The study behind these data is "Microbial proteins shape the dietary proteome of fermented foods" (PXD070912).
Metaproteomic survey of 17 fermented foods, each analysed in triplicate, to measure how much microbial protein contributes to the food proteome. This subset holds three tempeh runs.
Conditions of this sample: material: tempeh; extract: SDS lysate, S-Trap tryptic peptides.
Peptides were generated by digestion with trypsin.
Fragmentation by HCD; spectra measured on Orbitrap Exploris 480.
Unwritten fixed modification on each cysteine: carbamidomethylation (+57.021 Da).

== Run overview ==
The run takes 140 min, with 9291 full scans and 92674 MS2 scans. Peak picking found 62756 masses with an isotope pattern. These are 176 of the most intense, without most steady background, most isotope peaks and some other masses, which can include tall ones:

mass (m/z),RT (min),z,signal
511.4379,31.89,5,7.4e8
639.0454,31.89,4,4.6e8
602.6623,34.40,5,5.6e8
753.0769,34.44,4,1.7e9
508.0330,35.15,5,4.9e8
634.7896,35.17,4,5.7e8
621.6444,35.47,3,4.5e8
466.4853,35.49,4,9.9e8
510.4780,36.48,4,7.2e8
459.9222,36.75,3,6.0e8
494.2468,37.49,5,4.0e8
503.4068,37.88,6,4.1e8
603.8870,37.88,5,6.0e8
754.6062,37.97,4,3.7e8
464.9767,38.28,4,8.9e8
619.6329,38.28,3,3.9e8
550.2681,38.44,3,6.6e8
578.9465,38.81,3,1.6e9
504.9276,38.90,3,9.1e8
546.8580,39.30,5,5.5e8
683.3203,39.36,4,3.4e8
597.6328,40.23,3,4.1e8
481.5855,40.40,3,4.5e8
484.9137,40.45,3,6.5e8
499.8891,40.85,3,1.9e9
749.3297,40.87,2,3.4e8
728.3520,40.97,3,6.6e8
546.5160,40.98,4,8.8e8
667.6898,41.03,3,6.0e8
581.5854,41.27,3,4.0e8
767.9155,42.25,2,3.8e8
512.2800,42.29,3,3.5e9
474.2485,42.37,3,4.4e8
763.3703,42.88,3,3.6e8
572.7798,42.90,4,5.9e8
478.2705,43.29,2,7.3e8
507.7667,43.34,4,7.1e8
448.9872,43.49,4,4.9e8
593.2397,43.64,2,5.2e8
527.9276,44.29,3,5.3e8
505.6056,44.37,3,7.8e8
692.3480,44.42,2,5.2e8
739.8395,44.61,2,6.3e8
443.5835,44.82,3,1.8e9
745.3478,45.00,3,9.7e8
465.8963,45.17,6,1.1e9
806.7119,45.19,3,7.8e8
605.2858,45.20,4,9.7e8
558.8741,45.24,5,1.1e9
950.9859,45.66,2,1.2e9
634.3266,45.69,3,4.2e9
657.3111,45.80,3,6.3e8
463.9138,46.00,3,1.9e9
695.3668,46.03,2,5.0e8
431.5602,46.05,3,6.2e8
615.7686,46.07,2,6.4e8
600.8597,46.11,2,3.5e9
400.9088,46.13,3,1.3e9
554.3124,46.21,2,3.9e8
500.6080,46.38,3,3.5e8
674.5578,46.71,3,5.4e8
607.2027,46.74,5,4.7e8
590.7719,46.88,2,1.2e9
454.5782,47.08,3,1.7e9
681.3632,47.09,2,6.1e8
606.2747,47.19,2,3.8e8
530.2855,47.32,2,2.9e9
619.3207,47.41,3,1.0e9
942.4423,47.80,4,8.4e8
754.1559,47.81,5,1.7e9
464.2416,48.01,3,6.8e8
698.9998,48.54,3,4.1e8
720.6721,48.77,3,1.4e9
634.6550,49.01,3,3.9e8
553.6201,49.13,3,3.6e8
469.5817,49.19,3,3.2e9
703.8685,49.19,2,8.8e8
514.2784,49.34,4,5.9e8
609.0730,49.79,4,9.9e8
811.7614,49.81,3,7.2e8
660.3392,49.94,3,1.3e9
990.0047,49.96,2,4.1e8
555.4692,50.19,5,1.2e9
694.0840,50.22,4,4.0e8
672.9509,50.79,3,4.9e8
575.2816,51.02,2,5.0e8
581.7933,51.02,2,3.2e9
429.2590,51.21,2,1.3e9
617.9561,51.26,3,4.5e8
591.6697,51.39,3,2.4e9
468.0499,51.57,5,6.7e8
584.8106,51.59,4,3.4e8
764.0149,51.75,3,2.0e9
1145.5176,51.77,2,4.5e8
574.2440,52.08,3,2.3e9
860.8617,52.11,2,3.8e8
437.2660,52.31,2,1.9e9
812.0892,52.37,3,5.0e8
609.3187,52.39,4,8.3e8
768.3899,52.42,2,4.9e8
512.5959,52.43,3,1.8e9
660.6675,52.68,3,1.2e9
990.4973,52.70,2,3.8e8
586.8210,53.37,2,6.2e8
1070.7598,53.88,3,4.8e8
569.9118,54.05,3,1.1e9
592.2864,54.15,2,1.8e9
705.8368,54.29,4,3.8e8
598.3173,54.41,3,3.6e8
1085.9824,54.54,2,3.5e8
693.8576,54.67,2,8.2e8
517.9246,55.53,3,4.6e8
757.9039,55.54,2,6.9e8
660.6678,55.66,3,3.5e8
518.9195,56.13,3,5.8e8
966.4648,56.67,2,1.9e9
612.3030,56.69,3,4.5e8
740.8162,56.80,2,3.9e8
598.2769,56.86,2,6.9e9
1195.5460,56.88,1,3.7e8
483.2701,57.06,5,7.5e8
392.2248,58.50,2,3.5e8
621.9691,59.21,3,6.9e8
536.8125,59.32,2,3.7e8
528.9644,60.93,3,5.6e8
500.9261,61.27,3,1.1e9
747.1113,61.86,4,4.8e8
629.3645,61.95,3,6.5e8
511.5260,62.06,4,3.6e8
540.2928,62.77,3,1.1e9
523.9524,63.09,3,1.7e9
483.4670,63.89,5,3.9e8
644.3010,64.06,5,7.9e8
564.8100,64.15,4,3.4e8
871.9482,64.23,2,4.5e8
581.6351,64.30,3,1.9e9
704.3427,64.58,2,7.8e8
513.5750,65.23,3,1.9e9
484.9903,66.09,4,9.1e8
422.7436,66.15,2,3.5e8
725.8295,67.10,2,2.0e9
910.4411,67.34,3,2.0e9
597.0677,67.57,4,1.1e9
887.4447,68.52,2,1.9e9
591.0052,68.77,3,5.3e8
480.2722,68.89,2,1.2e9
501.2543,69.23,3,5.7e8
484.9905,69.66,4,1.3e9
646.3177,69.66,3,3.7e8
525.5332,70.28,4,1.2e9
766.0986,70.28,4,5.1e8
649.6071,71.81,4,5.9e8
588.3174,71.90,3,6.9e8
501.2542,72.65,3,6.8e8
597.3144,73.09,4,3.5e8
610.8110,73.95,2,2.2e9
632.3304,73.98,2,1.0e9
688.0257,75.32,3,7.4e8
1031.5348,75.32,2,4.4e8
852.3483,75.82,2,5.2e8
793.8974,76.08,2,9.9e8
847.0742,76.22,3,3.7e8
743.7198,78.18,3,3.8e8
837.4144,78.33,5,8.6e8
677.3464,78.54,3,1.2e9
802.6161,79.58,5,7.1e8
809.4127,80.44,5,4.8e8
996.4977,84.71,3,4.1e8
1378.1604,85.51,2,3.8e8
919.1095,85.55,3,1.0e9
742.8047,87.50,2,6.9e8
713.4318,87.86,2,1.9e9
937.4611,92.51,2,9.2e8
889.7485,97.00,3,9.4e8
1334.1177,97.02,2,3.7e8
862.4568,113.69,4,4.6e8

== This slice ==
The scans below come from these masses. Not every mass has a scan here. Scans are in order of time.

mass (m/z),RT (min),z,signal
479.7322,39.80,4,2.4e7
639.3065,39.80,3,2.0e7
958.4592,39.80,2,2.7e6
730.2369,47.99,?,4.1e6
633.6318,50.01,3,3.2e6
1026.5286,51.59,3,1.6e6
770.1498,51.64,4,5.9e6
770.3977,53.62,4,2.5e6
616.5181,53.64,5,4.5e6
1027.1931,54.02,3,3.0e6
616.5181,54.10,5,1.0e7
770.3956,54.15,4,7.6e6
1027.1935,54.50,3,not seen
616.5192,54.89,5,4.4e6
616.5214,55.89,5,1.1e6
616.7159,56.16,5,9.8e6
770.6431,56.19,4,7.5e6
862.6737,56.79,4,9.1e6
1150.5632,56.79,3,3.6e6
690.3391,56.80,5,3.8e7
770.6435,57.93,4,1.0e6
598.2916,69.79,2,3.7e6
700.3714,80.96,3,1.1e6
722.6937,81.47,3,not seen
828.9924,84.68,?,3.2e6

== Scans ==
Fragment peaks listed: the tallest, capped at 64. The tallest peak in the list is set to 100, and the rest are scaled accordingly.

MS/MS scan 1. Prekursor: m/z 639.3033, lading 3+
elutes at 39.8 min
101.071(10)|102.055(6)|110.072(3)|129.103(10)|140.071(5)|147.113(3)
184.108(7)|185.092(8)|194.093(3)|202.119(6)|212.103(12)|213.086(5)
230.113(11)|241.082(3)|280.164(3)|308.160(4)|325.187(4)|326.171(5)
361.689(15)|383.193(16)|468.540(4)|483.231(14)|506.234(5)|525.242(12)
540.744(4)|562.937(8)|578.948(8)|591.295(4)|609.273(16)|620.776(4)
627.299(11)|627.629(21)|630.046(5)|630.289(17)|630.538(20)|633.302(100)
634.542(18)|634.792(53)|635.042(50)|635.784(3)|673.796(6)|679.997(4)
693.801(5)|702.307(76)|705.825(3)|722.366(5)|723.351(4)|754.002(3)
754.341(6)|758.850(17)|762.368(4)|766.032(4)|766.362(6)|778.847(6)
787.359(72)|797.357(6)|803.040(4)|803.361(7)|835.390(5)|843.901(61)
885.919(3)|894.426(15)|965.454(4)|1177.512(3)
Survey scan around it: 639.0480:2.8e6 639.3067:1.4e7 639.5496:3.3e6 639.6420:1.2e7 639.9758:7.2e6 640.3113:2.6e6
Identified fragments: 101.071 a1+, 102.055 Imm-E, 110.072 Imm-H, 202.119 a2+, 212.103 b2-H2O+, 213.086 b2-NH3+, 230.113 b2+, 325.187 b3-H2O+, 326.171 b3-NH3+, 361.689 y5++, 383.193 b4-NH3+, 483.231 y7++, 525.242 y13+++, 540.744 y8++, 562.937 y14+++, 591.295 y4-NH3+, 609.273 y9++, 633.302 parent-H2O+++, 673.796 y10++, 702.307 y11++, 722.366 y5+, 758.850 y12++, 778.847 y13-NH3++, 787.359 y13++, 835.390 y14-NH3++, 843.901 y14++, 885.919 y15-NH3++, 894.426 y15++, 965.454 y7+, 1177.512 b11-NH3+
Matches:
1. QTLGLGEHDQDNRRNY, probability 0.99

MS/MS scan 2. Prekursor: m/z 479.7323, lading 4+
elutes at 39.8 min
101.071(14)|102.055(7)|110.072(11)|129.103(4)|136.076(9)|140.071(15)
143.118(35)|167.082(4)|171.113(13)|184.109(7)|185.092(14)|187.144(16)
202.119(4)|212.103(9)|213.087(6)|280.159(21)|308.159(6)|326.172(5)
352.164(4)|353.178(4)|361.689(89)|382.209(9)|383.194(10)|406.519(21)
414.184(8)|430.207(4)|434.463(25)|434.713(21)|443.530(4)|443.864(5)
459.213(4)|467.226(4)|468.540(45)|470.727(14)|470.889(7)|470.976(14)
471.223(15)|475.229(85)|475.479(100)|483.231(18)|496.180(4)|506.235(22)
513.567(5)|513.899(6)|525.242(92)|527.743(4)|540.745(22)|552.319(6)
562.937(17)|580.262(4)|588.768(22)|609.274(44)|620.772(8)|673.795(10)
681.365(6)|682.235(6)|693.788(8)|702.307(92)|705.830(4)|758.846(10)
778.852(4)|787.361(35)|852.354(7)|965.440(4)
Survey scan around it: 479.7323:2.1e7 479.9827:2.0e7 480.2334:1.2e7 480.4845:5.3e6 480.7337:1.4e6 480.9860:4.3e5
The same neutral mass as scan 1, in a different charge state and at about the same time. Recurring here: scan 1's y8++, y9++, y10++, y11++, y12++, y13++, y13+++ and y14+++.
Identified fragments: 101.071 a1+, 102.055 Imm-E, 110.072 Imm-H, 136.076 Imm-Y, 143.118 int LG-CO, 171.113 int LG, 202.119 a2+, 212.103 b2-H2O+, 213.087 b2-NH3+, 326.172 b3-NH3+, 353.178 y5-NH3++, 361.689 y5++, 382.209 b4-H2O+, 383.194 b4-NH3+, 406.519 y9+++, 467.226 b9-H2O++, 468.540 y11+++, 475.229 parent-H2O++++, 475.479 parent-NH3++++, 483.231 y7++, 496.180 int HDQD, 506.235 y12+++, 525.242 y13+++, 540.745 y8++, 552.319 b6-H2O+, 562.937 y14+++, 588.768 b11-H2O++, 609.274 y9++, 673.795 y10++, 693.788 y11-NH3++, 702.307 y11++, 758.846 y12++, 778.852 y13-NH3++, 787.361 y13++
Matches:
1. QTLGLGEHDQDNRRNY, probability 0.99

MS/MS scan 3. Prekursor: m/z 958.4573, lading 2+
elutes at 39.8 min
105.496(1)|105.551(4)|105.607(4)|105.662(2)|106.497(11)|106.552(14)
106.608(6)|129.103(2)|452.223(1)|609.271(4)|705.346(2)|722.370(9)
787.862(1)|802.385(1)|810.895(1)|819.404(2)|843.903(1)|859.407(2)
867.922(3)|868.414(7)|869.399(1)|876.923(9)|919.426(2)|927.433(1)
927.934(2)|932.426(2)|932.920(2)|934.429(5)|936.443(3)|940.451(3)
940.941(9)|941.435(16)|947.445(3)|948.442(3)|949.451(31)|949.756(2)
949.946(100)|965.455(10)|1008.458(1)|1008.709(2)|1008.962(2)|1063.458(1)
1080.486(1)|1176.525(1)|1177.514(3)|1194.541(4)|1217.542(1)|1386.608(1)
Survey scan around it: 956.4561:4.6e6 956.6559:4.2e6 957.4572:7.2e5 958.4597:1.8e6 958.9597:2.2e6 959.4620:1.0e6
The same neutral mass as scan 1, in a different charge state and at about the same time. The peaks in common include scan 1's y5+, y7+, y9++ and y14++.
Identified fragments: 452.223 y3+, 609.271 y9++, 705.346 y5-NH3+, 722.370 y5+, 802.385 b14-NH3++, 810.895 b14++, 819.404 b8-NH3+, 843.903 y14++, 859.407 b15-NH3++, 867.922 b15++, 934.429 b9-NH3+, 947.445 y7-H2O+, 948.442 y7-H2O+ isotope, 949.451 parent-H2O++, 949.946 parent-NH3++, 965.455 y7+, 1063.458 y8-NH3+, 1080.486 y8+, 1176.525 b11-H2O+, 1177.514 b11-NH3+, 1194.541 b11+, 1217.542 y9+
Matches:
1. QTLGLGEHDQDNRRNY, probability 0.99

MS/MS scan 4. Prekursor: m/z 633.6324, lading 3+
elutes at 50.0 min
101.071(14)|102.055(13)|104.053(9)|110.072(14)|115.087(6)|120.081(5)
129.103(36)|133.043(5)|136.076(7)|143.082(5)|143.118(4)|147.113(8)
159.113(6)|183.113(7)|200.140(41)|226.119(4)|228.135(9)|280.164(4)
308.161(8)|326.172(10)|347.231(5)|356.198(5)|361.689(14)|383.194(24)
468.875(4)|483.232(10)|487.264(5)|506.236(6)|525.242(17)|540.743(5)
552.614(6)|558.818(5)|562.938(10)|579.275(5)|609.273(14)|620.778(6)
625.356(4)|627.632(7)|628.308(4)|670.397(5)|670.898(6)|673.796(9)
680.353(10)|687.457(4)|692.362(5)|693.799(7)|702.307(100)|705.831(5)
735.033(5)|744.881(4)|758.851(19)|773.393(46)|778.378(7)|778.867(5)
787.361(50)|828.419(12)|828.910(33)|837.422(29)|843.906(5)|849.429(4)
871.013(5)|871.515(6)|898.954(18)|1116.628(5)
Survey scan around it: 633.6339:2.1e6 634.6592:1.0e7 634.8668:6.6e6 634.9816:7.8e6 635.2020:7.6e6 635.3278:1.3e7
Against scan 1, the neutral mass is about 17.01 Da lighter. Recurring here: that scan's y9++, y10++, y11++, y12++, y13++, y13+++, y14++ and y14+++.
Identified fragments: 101.071 Imm-Q, 102.055 Imm-E, 110.072 Imm-H, 136.076 Imm-Y, 228.135 int GLG, 308.161 b3-H2O+, 326.172 b3+, 361.689 y5++, 383.194 b4+, 483.232 y7++, 525.242 y13+++, 540.743 y8++, 562.938 y14+++, 609.273 y9++, 627.632 parent-H2O+++, 673.796 y10++, 693.799 y11-NH3++, 702.307 y11++, 758.851 y12++, 787.361 y13++, 843.906 y14++
Matches:
1. (pyro)-QTLGLGEHDQDNRRNY, probability 0.99

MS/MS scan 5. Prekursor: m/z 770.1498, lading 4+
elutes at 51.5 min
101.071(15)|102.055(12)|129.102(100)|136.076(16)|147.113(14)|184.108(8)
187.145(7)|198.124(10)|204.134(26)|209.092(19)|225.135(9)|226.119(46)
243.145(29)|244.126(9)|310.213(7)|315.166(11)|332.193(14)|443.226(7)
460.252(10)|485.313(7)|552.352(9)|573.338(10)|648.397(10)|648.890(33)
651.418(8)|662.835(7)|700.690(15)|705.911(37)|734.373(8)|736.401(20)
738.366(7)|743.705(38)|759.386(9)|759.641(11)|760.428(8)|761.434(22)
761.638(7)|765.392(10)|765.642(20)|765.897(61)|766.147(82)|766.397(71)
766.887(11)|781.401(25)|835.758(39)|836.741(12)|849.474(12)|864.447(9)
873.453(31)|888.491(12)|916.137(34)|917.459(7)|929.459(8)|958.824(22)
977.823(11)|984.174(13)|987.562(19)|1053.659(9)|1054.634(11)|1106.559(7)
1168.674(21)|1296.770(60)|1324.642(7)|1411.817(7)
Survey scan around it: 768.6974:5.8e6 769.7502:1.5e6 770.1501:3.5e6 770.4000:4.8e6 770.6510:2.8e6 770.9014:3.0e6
Identified fragments: 101.071 Imm-Q, 102.055 Imm-E, 129.102 y1-H2O+, 136.076 Imm-Y, 147.113 y1+, 204.134 y2+, 315.166 y3-NH3+, 332.193 y3+, 443.226 y4-NH3+, 460.252 y4+, 573.338 y5+, 700.690 b18+++, 736.401 y6+, 743.705 b19+++, 765.642 parent-H2O++++, 765.897 parent-NH3++++, 766.147 parent-NH3++++ isotope, 766.397 parent-NH3++++ 2nd isotope, 781.401 b20+++, 835.758 b21+++, 849.474 y7+, 873.453 b22+++, 916.137 b23+++, 929.459 b16-NH3++, 958.824 b24+++, 977.823 b25+++
Matches:
1. CTLNRNALRRPSYTNGPQEIYIQQGK, probability 0.90

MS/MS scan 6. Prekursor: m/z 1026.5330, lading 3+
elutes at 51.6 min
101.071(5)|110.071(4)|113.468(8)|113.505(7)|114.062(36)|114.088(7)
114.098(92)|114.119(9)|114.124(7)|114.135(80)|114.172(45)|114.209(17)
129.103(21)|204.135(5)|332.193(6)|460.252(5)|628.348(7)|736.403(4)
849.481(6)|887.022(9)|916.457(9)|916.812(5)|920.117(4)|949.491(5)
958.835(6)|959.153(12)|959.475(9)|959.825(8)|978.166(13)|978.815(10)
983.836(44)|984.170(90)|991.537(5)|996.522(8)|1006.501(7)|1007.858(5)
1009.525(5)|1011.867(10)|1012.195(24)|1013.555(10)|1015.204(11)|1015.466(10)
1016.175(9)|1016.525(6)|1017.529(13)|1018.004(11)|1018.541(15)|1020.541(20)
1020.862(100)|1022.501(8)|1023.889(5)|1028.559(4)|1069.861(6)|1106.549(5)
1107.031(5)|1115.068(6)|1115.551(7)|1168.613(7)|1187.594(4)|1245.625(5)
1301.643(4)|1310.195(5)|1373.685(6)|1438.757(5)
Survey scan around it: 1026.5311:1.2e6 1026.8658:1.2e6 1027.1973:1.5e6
The same neutral mass as scan 5, in a different charge state and at about the same time. Shared peaks include scan 5's y2+, y3+, y4+, y6+ and y7+.
Identified fragments: 101.071 Imm-Q, 129.103 y1-H2O+, 204.135 y2+, 332.193 y3+, 460.252 y4+, 628.348 b10++, 736.403 y6+, 849.481 y7+, 1020.541 parent-H2O+++, 1020.862 parent-NH3+++, 1106.549 b19-NH3++, 1115.068 b19++, 1373.685 b23++
Matches:
1. CTLNRNALRRPSYTNGPQEIYIQQGK, probability 0.60

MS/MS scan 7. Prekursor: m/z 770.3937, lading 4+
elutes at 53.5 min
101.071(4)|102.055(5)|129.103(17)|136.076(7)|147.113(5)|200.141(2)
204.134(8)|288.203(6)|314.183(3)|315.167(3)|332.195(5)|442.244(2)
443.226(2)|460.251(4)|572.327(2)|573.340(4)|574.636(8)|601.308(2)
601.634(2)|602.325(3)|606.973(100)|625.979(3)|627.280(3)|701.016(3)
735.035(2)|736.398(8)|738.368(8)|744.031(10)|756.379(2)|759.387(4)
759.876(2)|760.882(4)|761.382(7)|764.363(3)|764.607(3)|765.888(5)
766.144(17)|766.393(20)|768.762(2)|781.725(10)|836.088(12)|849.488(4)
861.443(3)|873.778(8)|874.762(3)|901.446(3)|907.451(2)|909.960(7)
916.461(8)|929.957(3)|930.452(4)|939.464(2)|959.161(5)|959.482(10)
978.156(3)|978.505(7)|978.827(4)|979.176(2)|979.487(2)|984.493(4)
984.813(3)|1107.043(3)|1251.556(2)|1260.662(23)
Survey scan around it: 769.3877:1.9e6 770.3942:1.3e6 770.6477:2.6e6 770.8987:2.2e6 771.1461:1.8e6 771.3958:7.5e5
Against scan 5, the neutral mass is about 0.98 Da heavier. Recurring here: scan 5's y1+, y2+, y3+, y4+, y5+, y6+ and y7+. Shifted by that mass, divided by the ion's charge: scan 5's b18+++ to 701.016, b19+++ to 744.031, b20+++ to 781.725, b21+++ to 836.088, b22+++ to 873.778.
Identified fragments: 101.071 Imm-Q, 102.055 Imm-E, 129.103 y1-H2O+, 136.076 Imm-Y, 147.113 y1+, 204.134 y2+, 314.183 y3-H2O+, 315.167 y3-NH3+, 332.195 y3+, 442.244 y4-H2O+, 443.226 y4-NH3+, 460.251 y4+, 573.340 y5+, 602.325 y10++, 606.973 b15+++, 625.979 b16+++, 701.016 b18+++, 736.398 y6+, 744.031 b19+++, 765.888 parent-H2O++++, 766.144 parent-NH3++++, 766.393 parent-NH3++++ isotope, 781.725 b20+++, 836.088 b21+++, 849.488 y7+, 873.778 b22+++, 901.446 b15-NH3++, 909.960 b15++, 916.461 b23+++, 929.957 b16-NH3++, 930.452 b16-NH3++ isotope, 959.161 b24+++, 978.156 b25+++, 1107.043 b19-NH3++, 1260.662 y11+
Matches:
1. CTLNRNALRRPSYTN(deam)GPQEIYIQQGK, probability 0.70
2. CTLN(deam)RNALRRPSYTNGPQEIYIQQGK, probability 0.10
3. CTLNRN(deam)ALRRPSYTNGPQEIYIQQGK, probability 0.05
The doubt is over which residue is modified.

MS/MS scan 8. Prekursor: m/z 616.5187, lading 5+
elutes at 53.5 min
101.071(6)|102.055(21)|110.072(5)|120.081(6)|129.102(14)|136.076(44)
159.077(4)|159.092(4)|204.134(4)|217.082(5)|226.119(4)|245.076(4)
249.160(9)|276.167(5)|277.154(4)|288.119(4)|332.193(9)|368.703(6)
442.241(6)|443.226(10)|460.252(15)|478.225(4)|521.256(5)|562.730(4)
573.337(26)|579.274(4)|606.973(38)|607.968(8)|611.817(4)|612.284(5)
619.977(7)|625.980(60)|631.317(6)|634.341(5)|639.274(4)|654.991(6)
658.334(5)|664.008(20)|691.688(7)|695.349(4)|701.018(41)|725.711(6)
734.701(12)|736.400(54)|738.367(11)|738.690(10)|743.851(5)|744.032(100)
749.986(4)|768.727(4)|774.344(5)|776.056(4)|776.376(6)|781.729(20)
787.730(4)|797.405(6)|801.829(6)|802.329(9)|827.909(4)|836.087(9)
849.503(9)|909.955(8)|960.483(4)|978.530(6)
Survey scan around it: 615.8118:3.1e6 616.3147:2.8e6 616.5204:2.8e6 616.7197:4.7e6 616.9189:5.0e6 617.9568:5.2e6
Compared with scan 5, the neutral mass is about 0.99 Da heavier. Recurring here: that scan's y2+, y3+, y4+, y5+ and y6+. Shifted by that mass, divided by the ion's charge: that scan's b18+++ to 701.018, b19+++ to 744.032, b20+++ to 781.729, b21+++ to 836.087.
Identified fragments: 101.071 Imm-Q, 102.055 Imm-E, 129.102 y1-H2O+, 136.076 Imm-Y, 204.134 y2+, 217.082 int TN(deam), 226.119 int PQ, 249.160 int IY-CO, 277.154 int IY, 332.193 y3+, 368.703 y6++, 442.241 y4-H2O+, 443.226 y4-NH3+, 460.252 y4+, 573.337 y5+, 606.973 b15+++, 625.980 b16+++, 658.334 b17+++, 701.018 b18+++, 736.400 y6+, 744.032 b19+++, 781.729 b20+++, 836.087 b21+++, 909.955 b15++, 978.530 y8+
Matches:
1. CTLNRNALRRPSYTN(deam)GPQEIYIQQGK, probability 0.65
2. CTLN(deam)RNALRRPSYTNGPQEIYIQQGK, probability 0.10
3. CTLNRN(deam)ALRRPSYTNGPQEIYIQQGK, probability 0.10
The doubt is over which residue is modified.

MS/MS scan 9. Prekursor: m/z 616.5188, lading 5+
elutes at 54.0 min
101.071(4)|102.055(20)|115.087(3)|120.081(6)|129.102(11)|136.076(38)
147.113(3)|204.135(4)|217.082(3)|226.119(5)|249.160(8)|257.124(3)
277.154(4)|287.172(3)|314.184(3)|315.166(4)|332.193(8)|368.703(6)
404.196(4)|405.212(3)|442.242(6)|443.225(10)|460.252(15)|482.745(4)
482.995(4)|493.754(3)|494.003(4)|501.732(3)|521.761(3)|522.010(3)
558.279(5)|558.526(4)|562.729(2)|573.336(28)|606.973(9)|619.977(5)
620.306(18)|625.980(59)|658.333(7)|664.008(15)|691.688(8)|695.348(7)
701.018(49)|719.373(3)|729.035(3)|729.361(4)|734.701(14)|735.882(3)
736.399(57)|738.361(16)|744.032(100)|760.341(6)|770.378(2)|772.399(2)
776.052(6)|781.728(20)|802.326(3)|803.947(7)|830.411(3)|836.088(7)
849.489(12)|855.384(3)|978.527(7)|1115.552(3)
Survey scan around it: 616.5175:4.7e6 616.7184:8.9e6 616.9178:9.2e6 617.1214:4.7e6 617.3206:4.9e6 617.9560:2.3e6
Identified fragments: 101.071 Imm-Q, 102.055 Imm-E, 129.102 y1-H2O+, 136.076 Imm-Y, 147.113 y1+, 204.135 y2+, 226.119 int PQ, 249.160 int IY-CO, 257.124 int QQ, 277.154 int IY, 287.172 y5++, 314.184 y3-H2O+, 315.166 y3-NH3+, 332.193 y3+, 368.703 y6++, 405.212 int YIQ, 442.242 y4-H2O+, 443.225 y4-NH3+, 460.252 y4+, 573.336 y5+, 606.973 b15+++, 625.980 b16+++, 658.333 b17+++, 701.018 b18+++, 719.373 y6-NH3+, 736.399 y6+, 744.032 b19+++, 760.341 b6+, 781.728 b20+++, 836.088 b21+++, 849.489 y7+, 978.527 y8+, 1115.552 b19++
Matches:
1. CTLNRN(deam)ALRRPSYTNGPQEIYIQQGK, probability 0.35
2. CTLNRNALRRPSYTN(deam)GPQEIYIQQGK, probability 0.25
3. CTLN(deam)RNALRRPSYTNGPQEIYIQQGK, probability 0.20
The doubt is over which residue is modified.

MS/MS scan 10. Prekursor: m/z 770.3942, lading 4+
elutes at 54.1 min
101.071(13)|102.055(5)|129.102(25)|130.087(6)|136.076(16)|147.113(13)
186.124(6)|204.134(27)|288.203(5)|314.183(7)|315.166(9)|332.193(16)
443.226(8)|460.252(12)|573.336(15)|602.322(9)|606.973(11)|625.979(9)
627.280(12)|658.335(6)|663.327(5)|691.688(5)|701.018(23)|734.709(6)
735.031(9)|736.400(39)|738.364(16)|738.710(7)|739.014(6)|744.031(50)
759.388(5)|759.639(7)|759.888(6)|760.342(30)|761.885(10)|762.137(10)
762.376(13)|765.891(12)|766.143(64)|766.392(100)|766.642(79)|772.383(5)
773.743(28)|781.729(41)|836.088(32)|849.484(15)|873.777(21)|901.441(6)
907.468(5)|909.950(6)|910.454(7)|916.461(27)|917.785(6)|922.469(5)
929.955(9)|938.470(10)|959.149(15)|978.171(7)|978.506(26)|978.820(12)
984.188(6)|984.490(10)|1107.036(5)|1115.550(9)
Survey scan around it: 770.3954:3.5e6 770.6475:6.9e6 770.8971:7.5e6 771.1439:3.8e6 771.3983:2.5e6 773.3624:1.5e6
Compared with scan 5, this peptide measures about 0.98 Da heavier. Shared peaks include that scan's y1+, y2+, y3+, y4+, y5+, y6+ and y7+. Shifted by that mass, divided by the ion's charge: scan 5's b18+++ to 701.018, b19+++ to 744.031, b20+++ to 781.729, b21+++ to 836.088, b22+++ to 873.777.
Identified fragments: 101.071 Imm-Q, 102.055 Imm-E, 129.102 y1-H2O+, 130.087 y1-NH3+, 136.076 Imm-Y, 147.113 y1+, 186.124 y2-H2O+, 204.134 y2+, 314.183 y3-H2O+, 315.166 y3-NH3+, 332.193 y3+, 443.226 y4-NH3+, 460.252 y4+, 573.336 y5+, 602.322 y10++, 606.973 b15+++, 625.979 b16+++, 658.335 b17+++, 701.018 b18+++, 736.400 y6+, 744.031 b19+++, 760.342 b6+, 765.891 parent-H2O++++, 766.143 parent-NH3++++, 766.392 parent-NH3++++ isotope, 766.642 parent-NH3++++ 2nd isotope, 773.743 y20+++, 781.729 b20+++, 836.088 b21+++, 849.484 y7+, 873.777 b22+++, 901.441 b15-NH3++, 909.950 b15++, 910.454 b15++ isotope, 916.461 b23+++, 929.955 b16-NH3++, 938.470 b16++, 959.149 b24+++, 1107.036 b19-NH3++, 1115.550 b19++
Matches:
1. CTLNRN(deam)ALRRPSYTNGPQEIYIQQGK, probability 0.50
2. CTLN(deam)RNALRRPSYTNGPQEIYIQQGK, probability 0.25
3. CTLNRNALRRPSYTN(deam)GPQEIYIQQGK, probability 0.25
The doubt is over which residue is modified.

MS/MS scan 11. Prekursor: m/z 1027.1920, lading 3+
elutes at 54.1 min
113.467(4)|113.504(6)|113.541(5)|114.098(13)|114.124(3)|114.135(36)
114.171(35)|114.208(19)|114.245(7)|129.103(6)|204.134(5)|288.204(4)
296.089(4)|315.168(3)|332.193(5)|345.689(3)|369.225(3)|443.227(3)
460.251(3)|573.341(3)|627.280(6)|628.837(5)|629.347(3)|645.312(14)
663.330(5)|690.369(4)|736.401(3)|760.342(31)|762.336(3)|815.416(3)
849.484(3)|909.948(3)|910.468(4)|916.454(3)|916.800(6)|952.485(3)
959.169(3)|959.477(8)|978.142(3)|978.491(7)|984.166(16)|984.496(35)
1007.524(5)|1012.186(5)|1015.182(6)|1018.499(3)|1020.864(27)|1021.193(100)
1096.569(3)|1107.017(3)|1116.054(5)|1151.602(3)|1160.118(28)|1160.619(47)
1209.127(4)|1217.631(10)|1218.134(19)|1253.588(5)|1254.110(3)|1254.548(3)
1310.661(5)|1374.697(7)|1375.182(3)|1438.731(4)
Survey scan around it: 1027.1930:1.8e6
Identified fragments: 129.103 y1-H2O+, 204.134 y2+, 315.168 y3-NH3+, 332.193 y3+, 443.227 y4-NH3+, 460.251 y4+, 573.341 y5+, 628.837 b10++, 645.312 b5+, 736.401 y6+, 760.342 b6+, 849.484 y7+, 978.491 b17-H2O++, 1021.193 parent-H2O+++, 1107.017 b19-H2O++, 1116.054 b19++, 1151.602 y20-H2O++, 1160.619 y20++, 1209.127 y21-H2O++, 1218.134 y21++, 1254.110 b21++, 1310.661 b22++, 1374.697 b23++, 1438.731 b24++
Matches:
1. CTLNRN(deam)ALRRPSYTN(deam)GPQEIYIQQGK, probability 0.35
2. CTLNRN(deam)ALRRPSYTNGPQEIYIQQGK via the M+1 peak, probability 0.35
3. CTLNRN(deam)ALRRPSYTNGPQ(deam)EIYIQQGK, probability 0.15

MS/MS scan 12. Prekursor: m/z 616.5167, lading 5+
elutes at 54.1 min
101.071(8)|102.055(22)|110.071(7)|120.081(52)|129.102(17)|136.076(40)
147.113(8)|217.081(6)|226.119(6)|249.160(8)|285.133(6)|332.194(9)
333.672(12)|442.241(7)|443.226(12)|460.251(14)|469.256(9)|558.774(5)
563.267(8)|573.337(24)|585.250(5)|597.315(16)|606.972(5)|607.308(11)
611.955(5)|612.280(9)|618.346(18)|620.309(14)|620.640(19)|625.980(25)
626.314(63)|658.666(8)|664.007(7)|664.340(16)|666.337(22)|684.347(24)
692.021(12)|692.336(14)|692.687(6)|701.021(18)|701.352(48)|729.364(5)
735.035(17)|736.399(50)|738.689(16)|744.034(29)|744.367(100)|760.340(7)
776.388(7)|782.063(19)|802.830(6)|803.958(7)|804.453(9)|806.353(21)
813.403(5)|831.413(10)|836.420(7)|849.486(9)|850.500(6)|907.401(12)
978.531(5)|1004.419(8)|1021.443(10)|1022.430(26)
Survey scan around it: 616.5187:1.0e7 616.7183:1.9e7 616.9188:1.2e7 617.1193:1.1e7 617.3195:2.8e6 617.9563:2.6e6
Identified fragments: 101.071 Imm-Q, 102.055 Imm-E, 129.102 y1-H2O+, 136.076 Imm-Y, 147.113 y1+, 332.194 y3+, 442.241 y4-H2O+, 443.226 y4-NH3+, 460.251 y4+, 573.337 y5+, 606.972 b15+++, 607.308 b15+++ isotope, 625.980 b16+++, 701.021 b18+++, 736.399 y6+, 744.034 b19+++, 849.486 y7+, 978.531 y8+
Matches:
1. CTLNRNALRRPSYTN(deam)GPQEIYIQQGK, probability 0.35
2. CTLNRN(deam)ALRRPSYTNGPQEIYIQQGK, probability 0.30
3. CTLN(deam)RNALRRPSYTNGPQEIYIQQGK, probability 0.20
The doubt is over which residue is modified.

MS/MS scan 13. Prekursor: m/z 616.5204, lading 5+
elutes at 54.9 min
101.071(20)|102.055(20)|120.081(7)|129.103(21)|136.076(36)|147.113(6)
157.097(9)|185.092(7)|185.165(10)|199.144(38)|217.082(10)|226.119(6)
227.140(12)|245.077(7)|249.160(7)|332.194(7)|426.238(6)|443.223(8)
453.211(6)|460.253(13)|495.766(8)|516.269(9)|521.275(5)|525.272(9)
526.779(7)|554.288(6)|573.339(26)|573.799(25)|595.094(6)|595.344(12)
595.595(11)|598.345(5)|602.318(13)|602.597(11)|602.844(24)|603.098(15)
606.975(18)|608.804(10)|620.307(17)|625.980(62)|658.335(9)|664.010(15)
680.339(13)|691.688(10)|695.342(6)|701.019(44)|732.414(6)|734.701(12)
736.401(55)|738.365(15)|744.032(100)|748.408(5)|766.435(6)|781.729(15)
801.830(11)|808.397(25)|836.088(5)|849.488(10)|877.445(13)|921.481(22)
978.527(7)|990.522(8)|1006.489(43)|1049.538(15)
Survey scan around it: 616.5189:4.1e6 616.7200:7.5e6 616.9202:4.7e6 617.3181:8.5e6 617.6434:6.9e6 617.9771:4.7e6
Identified fragments: 101.071 Imm-Q, 102.055 Imm-E, 129.103 y1-H2O+, 136.076 Imm-Y, 147.113 y1+, 157.097 int PS-CO, 185.092 int PS, 217.082 int TN(deam), 226.119 int PQ, 332.194 y3+, 443.223 y4-NH3+, 460.253 y4+, 573.339 y5+, 602.318 y10++, 606.975 b15+++, 625.980 b16+++, 658.335 b17+++, 701.019 b18+++, 736.401 y6+, 744.032 b19+++, 781.729 b20+++, 836.088 b21+++, 849.488 y7+, 978.527 y8+
Matches:
1. CTLNRNALRRPSYTN(deam)GPQEIYIQQGK, probability 0.40
2. CTLNRNALRRPSYTNGPQEIYIQQGK via the M+1 peak, probability 0.35
3. CTLN(deam)RNALRRPSYTNGPQEIYIQQGK, probability 0.05
4. CTLNRN(deam)ALRRPSYTNGPQEIYIQQGK, probability 0.05
Deamidation and a 13C precursor both add about 1 Da.

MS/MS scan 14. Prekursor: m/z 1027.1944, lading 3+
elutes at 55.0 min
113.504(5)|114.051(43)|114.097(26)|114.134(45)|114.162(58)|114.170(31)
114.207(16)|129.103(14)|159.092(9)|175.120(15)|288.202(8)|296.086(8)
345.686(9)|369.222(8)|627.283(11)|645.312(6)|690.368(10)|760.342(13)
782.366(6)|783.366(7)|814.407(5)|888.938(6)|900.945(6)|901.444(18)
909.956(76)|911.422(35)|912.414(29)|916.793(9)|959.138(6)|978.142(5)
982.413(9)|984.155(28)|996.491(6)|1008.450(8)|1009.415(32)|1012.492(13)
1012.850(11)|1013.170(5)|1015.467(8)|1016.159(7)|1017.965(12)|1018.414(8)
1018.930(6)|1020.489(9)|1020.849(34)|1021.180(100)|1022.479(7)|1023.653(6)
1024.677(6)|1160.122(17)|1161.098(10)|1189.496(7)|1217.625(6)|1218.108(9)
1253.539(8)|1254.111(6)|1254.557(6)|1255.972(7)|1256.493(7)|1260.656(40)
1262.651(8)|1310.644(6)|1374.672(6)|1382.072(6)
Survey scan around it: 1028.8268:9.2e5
Identified fragments: 129.103 y1-H2O+, 645.312 b5+, 760.342 b6+, 900.945 b15-H2O++, 901.444 b15-NH3++, 909.956 b15++, 1020.849 parent-H2O+++, 1021.180 parent-NH3+++, 1160.122 y20++, 1217.625 y21++, 1260.656 y11+
Matches:
1. CTLNRN(deam)ALRRPSYTNGPQEIYIQQGK via the M+1 peak, probability 0.25
2. CTLNRN(deam)ALRRPSYTN(deam)GPQEIYIQQGK, probability 0.10

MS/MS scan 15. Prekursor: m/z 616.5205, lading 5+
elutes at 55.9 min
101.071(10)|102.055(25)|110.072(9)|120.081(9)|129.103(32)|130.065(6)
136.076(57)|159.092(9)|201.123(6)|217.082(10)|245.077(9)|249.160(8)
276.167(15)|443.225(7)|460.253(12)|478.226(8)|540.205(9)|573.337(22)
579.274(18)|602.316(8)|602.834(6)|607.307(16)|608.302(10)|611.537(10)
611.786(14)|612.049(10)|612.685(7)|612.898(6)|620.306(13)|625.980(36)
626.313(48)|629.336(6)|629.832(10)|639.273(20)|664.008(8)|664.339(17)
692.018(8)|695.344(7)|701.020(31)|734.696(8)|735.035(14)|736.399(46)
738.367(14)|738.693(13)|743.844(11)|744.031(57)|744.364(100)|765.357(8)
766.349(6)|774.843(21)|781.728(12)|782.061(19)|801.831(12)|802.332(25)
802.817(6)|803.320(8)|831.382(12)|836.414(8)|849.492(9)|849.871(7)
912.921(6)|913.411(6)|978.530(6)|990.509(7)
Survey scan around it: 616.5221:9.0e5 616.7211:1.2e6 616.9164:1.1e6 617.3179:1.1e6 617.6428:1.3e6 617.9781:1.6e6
Identified fragments: 101.071 Imm-Q, 102.055 Imm-E, 129.103 y1-H2O+, 136.076 Imm-Y, 443.225 y4-NH3+, 460.253 y4+, 573.337 y5+, 602.316 y10++, 625.980 b16+++, 626.313 b16+++ isotope, 701.020 b18+++, 736.399 y6+, 744.031 b19+++, 744.364 b19+++ isotope, 781.728 b20+++, 782.061 b20+++ isotope, 831.382 b7+, 849.492 y7+, 978.530 y8+
Matches:
1. CTLN(deam)RNALRRPSYTNGPQEIYIQQGK, probability 0.25
2. CTLNRN(deam)ALRRPSYTNGPQEIYIQQGK, probability 0.25
3. CTLNRNALRRPSYTN(deam)GPQEIYIQQGK, probability 0.20
4. CTLNRNALRRPSYTNGPQEIYIQQGK via the M+1 peak, probability 0.20
Deamidation and a 13C precursor both add about 1 Da.

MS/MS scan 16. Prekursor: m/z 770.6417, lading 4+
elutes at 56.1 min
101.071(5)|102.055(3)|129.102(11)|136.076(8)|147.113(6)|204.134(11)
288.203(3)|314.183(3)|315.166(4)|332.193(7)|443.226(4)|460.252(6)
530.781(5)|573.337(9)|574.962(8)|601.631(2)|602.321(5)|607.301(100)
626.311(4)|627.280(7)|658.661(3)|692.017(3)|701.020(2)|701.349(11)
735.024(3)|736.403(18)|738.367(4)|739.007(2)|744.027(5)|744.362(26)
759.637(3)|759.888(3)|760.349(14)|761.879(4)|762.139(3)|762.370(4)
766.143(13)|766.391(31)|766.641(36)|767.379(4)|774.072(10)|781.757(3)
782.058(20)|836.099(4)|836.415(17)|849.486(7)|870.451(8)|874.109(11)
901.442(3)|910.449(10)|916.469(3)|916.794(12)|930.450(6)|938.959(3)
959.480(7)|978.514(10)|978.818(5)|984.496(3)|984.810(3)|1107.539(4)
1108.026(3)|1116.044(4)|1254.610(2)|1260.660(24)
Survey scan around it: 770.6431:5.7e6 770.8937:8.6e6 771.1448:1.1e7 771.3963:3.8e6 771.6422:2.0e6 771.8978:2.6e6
Compared with scan 5, the neutral mass is about 1.97 Da heavier. Recurring here: scan 5's y1+, y2+, y3+, y4+, y5+, y6+ and y7+. Moved by the same mass, divided by the ion's charge: scan 5's b18+++ to 701.349, b19+++ to 744.362, b20+++ to 782.058, b21+++ to 836.415, b22+++ to 874.109.
Identified fragments: 101.071 Imm-Q, 102.055 Imm-E, 129.102 y1-H2O+, 136.076 Imm-Y, 147.113 y1+, 204.134 y2+, 314.183 y3-H2O+, 315.166 y3-NH3+, 332.193 y3+, 443.226 y4-NH3+, 460.252 y4+, 573.337 y5+, 602.321 y10++, 607.301 b15+++, 626.311 b16+++, 658.661 b17+++, 701.349 b18+++, 736.403 y6+, 744.362 b19+++, 760.349 b6+, 766.143 parent-H2O++++, 766.391 parent-NH3++++, 766.641 parent-NH3++++ isotope, 774.072 y20+++, 782.058 b20+++, 836.415 b21+++, 849.486 y7+, 874.109 b22+++, 901.442 b15-H2O++, 910.449 b15++, 916.794 b23+++, 930.450 b16-NH3++, 938.959 b16++, 959.480 b24+++, 1107.539 b19-NH3++, 1116.044 b19++, 1260.660 y11+
Matches:
1. CTLNRN(deam)ALRRPSYTN(deam)GPQEIYIQQGK, probability 0.60
2. CTLN(deam)RNALRRPSYTN(deam)GPQEIYIQQGK, probability 0.25
The doubt is over which residue is modified.

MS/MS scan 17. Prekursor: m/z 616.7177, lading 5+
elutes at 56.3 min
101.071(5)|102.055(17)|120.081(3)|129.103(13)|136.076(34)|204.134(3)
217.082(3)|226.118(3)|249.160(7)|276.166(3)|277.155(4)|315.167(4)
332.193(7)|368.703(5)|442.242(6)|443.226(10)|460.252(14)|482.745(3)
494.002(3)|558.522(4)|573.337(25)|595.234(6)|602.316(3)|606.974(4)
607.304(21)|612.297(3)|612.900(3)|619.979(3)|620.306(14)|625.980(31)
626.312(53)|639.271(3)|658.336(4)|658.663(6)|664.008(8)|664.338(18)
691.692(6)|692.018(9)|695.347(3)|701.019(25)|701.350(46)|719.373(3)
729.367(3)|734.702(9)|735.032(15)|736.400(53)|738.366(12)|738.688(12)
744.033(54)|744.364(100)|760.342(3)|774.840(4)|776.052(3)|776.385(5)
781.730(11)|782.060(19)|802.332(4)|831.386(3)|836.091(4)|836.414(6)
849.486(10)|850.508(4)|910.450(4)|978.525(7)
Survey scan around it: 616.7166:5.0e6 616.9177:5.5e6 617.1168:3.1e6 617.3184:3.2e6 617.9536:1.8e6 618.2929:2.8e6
Identified fragments: 101.071 Imm-Q, 102.055 Imm-E, 129.103 y1-H2O+, 136.076 Imm-Y, 204.134 y2+, 217.082 int TN(deam), 226.118 int PQ, 249.160 int IY-CO, 277.155 int IY, 315.167 y3-NH3+, 332.193 y3+, 368.703 y6++, 442.242 y4-H2O+, 443.226 y4-NH3+, 460.252 y4+, 573.337 y5+, 602.316 y10++, 607.304 b15+++, 626.312 b16+++, 658.663 b17+++, 701.350 b18+++, 719.373 y6-NH3+, 736.400 y6+, 744.364 b19+++, 760.342 b6+, 782.060 b20+++, 831.386 b7+, 836.414 b21+++, 849.486 y7+, 910.450 b15++, 978.525 y8+
Matches:
1. CTLNRN(deam)ALRRPSYTN(deam)GPQEIYIQQGK, probability 0.45
2. CTLN(deam)RNALRRPSYTN(deam)GPQEIYIQQGK, probability 0.35
The doubt is over which residue is modified.

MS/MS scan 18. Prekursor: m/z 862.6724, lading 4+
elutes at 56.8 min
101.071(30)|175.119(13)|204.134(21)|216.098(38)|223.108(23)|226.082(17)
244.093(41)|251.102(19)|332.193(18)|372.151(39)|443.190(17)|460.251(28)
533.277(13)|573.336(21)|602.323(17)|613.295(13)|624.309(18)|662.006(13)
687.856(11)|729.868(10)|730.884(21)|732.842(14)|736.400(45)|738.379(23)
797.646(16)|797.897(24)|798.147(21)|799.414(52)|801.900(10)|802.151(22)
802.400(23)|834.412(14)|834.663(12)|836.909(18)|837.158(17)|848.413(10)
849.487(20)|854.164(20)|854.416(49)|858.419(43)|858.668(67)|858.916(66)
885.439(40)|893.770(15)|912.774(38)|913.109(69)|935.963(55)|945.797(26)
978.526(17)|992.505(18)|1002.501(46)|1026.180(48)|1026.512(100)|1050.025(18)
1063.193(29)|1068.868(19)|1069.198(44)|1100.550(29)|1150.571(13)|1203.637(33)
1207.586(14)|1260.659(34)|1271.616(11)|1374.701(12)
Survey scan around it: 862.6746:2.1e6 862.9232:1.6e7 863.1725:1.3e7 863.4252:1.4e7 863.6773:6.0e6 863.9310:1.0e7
Identified fragments: 101.071 Imm-Q, 175.119 y1+, 216.098 a2+, 226.082 b2-H2O+, 244.093 b2+, 372.151 b3+, 443.190 b4+, 533.277 y14+++, 602.323 y10++, 613.295 b6+, 624.309 y17+++, 662.006 y18+++, 730.884 y13++, 732.842 b14++, 799.414 y14++, 801.900 y30++++, 802.151 y30++++ isotope, 802.400 y30++++ 2nd isotope, 848.413 y15-NH3++, 858.419 parent-NH3++++, 858.668 parent-NH3++++ isotope, 858.916 parent-NH3++++ 2nd isotope, 885.439 y16++, 893.770 y24+++, 912.774 y25+++, 913.109 y25+++ isotope, 935.963 y17++, 945.797 y26+++, 992.505 y18++, 1002.501 y28+++, 1026.180 y29+++, 1026.512 y29+++ isotope, 1050.025 y19++, 1068.868 y30+++, 1069.198 y30+++ isotope, 1100.550 y20++, 1203.637 y10+, 1207.586 y22++, 1271.616 y23++
Matches:
1. NEQAGLVGHQDVTDITGDHGVTVTETTFHGRR, probability 0.99

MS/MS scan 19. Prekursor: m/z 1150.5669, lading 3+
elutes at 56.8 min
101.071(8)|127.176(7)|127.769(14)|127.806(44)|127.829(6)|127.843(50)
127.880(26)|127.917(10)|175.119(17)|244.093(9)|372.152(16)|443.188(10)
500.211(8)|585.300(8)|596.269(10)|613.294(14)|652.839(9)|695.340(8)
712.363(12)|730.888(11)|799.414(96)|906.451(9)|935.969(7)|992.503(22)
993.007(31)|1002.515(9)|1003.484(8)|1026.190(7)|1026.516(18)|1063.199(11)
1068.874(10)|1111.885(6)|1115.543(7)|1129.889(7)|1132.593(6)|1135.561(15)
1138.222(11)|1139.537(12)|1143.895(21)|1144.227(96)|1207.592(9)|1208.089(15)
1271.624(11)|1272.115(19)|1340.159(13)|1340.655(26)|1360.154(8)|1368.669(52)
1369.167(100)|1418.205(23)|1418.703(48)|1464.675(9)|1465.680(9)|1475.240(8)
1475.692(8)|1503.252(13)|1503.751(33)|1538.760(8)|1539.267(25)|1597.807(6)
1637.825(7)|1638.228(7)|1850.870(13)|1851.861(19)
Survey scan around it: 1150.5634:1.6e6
Identified fragments: 101.071 Imm-Q, 175.119 y1+, 244.093 b2+, 372.152 b3+, 443.188 b4+, 500.211 b5+, 585.300 a6+, 596.269 b6-NH3+, 613.294 b6+, 652.839 y11++, 695.340 b7-NH3+, 712.363 b7+, 730.888 y13++, 799.414 y14++, 906.451 b9+, 935.969 y17++, 992.503 y18++, 993.007 y18++ isotope, 1068.874 y30+++, 1111.885 y31+++, 1143.895 parent-H2O+++, 1144.227 parent-NH3+++, 1207.592 y22++, 1208.089 y22++ isotope, 1271.624 y23++, 1272.115 y23++ isotope, 1340.159 y24++, 1340.655 y24++ isotope, 1360.154 y25-NH3++, 1368.669 y25++, 1369.167 y25++ isotope, 1418.205 y26++, 1418.703 y26++ isotope, 1464.675 b14+, 1465.680 b14+ isotope, 1503.252 y28++, 1503.751 y28++ isotope, 1538.760 y29++, 1539.267 y29++ isotope, 1597.807 y14+, 1850.870 b18+, 1851.861 b18+ isotope
Matches:
1. NEQAGLVGHQDVTDITGDHGVTVTETTFHGRR via the M+2 peak, probability 0.90

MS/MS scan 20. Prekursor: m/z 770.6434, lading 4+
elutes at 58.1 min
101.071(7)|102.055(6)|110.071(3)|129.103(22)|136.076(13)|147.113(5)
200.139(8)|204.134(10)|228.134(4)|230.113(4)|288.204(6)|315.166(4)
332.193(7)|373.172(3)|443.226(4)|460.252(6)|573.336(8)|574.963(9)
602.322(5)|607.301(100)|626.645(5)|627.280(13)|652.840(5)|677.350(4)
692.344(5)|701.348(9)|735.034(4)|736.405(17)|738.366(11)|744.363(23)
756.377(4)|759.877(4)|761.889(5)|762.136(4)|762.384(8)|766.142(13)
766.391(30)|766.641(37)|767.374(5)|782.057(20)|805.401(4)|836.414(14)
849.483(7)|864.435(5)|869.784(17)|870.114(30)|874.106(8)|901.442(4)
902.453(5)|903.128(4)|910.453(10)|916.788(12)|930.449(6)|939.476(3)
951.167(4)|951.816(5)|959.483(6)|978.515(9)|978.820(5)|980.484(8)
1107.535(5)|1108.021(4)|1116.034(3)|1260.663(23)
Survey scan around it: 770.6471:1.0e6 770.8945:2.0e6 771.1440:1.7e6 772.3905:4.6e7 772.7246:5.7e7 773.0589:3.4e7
Identified fragments: 101.071 Imm-Q, 102.055 Imm-E, 129.103 y1-H2O+, 136.076 Imm-Y, 147.113 y1+, 204.134 y2+, 315.166 y3-NH3+, 332.193 y3+, 443.226 y4-NH3+, 460.252 y4+, 573.336 y5+, 602.322 y10++, 607.301 b15+++, 701.348 b18+++, 736.405 y6+, 744.363 b19+++, 766.142 parent-H2O++++, 766.391 parent-NH3++++, 766.641 parent-NH3++++ isotope, 782.057 b20+++, 836.414 b21+++, 849.483 y7+, 874.106 b22+++, 901.442 b15-H2O++, 902.453 y23+++, 910.453 b15++, 916.788 b23+++, 930.449 b16-NH3++, 959.483 b24+++, 978.515 y8+, 1107.535 b19-NH3++, 1116.034 b19++, 1260.663 y11+
Matches:
1. CTLN(deam)RNALRRPSYTN(deam)GPQEIYIQQGK, probability 0.40
2. CTLNRN(deam)ALRRPSYTN(deam)GPQEIYIQQGK, probability 0.35
3. CTLN(deam)RN(deam)ALRRPSYTNGPQEIYIQQGK, probability 0.05
The doubt is over which residue is modified.

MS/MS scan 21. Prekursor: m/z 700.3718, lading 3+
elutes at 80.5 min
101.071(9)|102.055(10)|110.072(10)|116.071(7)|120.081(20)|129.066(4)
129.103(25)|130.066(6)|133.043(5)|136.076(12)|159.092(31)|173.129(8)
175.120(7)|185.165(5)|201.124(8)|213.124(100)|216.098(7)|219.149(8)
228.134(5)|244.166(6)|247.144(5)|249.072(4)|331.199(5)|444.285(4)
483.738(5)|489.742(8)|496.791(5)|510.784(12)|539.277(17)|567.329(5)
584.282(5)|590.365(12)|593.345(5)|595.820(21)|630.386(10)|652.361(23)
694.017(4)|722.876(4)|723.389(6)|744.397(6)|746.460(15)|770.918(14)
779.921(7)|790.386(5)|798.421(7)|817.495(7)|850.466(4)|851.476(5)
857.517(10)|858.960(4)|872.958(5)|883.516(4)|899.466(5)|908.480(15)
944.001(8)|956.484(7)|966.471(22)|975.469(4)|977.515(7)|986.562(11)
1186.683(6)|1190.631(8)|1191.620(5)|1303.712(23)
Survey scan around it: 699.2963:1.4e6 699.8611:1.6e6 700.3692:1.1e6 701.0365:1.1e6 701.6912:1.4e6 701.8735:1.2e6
Identified fragments: 101.071 Imm-Q, 102.055 Imm-E, 110.072 Imm-H, 116.071 y1+, 159.092 Imm-W, 213.124 y2+, 489.742 b9++, 539.277 b10++, 584.282 int PSAWAA, 595.820 b11++, 652.361 b12++, 744.397 b14++, 770.918 b15-H2O++, 779.921 b15++, 872.958 b16++, 899.466 b17-H2O++, 908.480 b17++, 944.001 b18++, 1190.631 b11+, 1303.712 b12+
Matches:
1. RAVDAQHEAVILPSAWAAPP, probability 0.99

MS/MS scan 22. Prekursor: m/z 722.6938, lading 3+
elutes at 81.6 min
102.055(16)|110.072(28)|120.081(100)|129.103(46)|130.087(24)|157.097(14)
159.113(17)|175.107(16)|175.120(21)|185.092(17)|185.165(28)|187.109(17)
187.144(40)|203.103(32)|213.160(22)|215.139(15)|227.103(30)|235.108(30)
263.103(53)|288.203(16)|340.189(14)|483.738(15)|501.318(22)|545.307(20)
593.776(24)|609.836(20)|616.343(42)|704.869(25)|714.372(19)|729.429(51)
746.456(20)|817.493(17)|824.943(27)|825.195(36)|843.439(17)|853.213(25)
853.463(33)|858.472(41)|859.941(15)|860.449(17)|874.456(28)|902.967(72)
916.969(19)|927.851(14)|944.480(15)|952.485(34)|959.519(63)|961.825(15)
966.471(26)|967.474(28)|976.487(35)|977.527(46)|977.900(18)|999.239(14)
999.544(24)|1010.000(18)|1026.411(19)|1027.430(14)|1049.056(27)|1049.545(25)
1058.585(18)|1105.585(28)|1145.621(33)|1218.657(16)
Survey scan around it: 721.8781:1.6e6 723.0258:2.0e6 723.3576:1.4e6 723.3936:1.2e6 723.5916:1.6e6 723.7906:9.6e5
Identified fragments: 102.055 Imm-E, 120.081 Imm-F, 175.120 y1+, 235.108 a2+, 263.103 b2+, 288.203 y2+, 501.318 y4+, 616.343 y5+, 729.429 y6+, 858.472 y7+, 859.941 y15++, 860.449 y15++ isotope, 916.969 y16++, 952.485 y17++, 959.519 y8+, 1010.000 y18++, 1058.585 y9+, 1145.621 y10+
Matches:
1. FDANCDGKISVTELDNVLR, probability 0.99

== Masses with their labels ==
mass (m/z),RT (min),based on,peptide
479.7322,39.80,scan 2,QTLGLGEHDQDNRRNY
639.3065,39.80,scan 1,QTLGLGEHDQDNRRNY
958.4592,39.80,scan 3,QTLGLGEHDQDNRRNY
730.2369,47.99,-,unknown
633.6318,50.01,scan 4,(pyro)-QTLGLGEHDQDNRRNY
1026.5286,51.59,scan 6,CTLNRNALRRPSYTNGPQEIYIQQGK (uncertain)
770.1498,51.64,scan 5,CTLNRNALRRPSYTNGPQEIYIQQGK
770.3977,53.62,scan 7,CTLNRNALRRPSYTN(deam)GPQEIYIQQGK (site uncertain)
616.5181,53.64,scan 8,CTLNRNALRRPSYTN(deam)GPQEIYIQQGK (site uncertain)
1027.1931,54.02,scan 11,CTLNRN(deam)ALRRPSYTN(deam)GPQEIYIQQGK (modification uncertain)
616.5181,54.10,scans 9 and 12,CTLNRN(deam)ALRRPSYTNGPQEIYIQQGK (only a guess)
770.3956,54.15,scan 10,CTLNRN(deam)ALRRPSYTNGPQEIYIQQGK (site uncertain)
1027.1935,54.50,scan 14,CTLNRN(deam)ALRRPSYTNGPQEIYIQQGK via the M+1 peak (only a guess)
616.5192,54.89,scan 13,CTLNRNALRRPSYTN(deam)GPQEIYIQQGK (uncertain)
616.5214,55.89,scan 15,CTLN(deam)RNALRRPSYTNGPQEIYIQQGK (uncertain)
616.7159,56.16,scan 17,CTLNRN(deam)ALRRPSYTN(deam)GPQEIYIQQGK (only a guess)
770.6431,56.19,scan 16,CTLNRN(deam)ALRRPSYTN(deam)GPQEIYIQQGK (uncertain)
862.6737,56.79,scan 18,NEQAGLVGHQDVTDITGDHGVTVTETTFHGRR
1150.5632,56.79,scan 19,NEQAGLVGHQDVTDITGDHGVTVTETTFHGRR via the M+2 peak
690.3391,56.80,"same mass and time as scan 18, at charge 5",NEQAGLVGHQDVTDITGDHGVTVTETTFHGRR
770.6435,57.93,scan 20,CTLN(deam)RNALRRPSYTN(deam)GPQEIYIQQGK (only a guess)
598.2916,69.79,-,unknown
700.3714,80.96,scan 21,RAVDAQHEAVILPSAWAAPP
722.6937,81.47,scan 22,FDANCDGKISVTELDNVLR
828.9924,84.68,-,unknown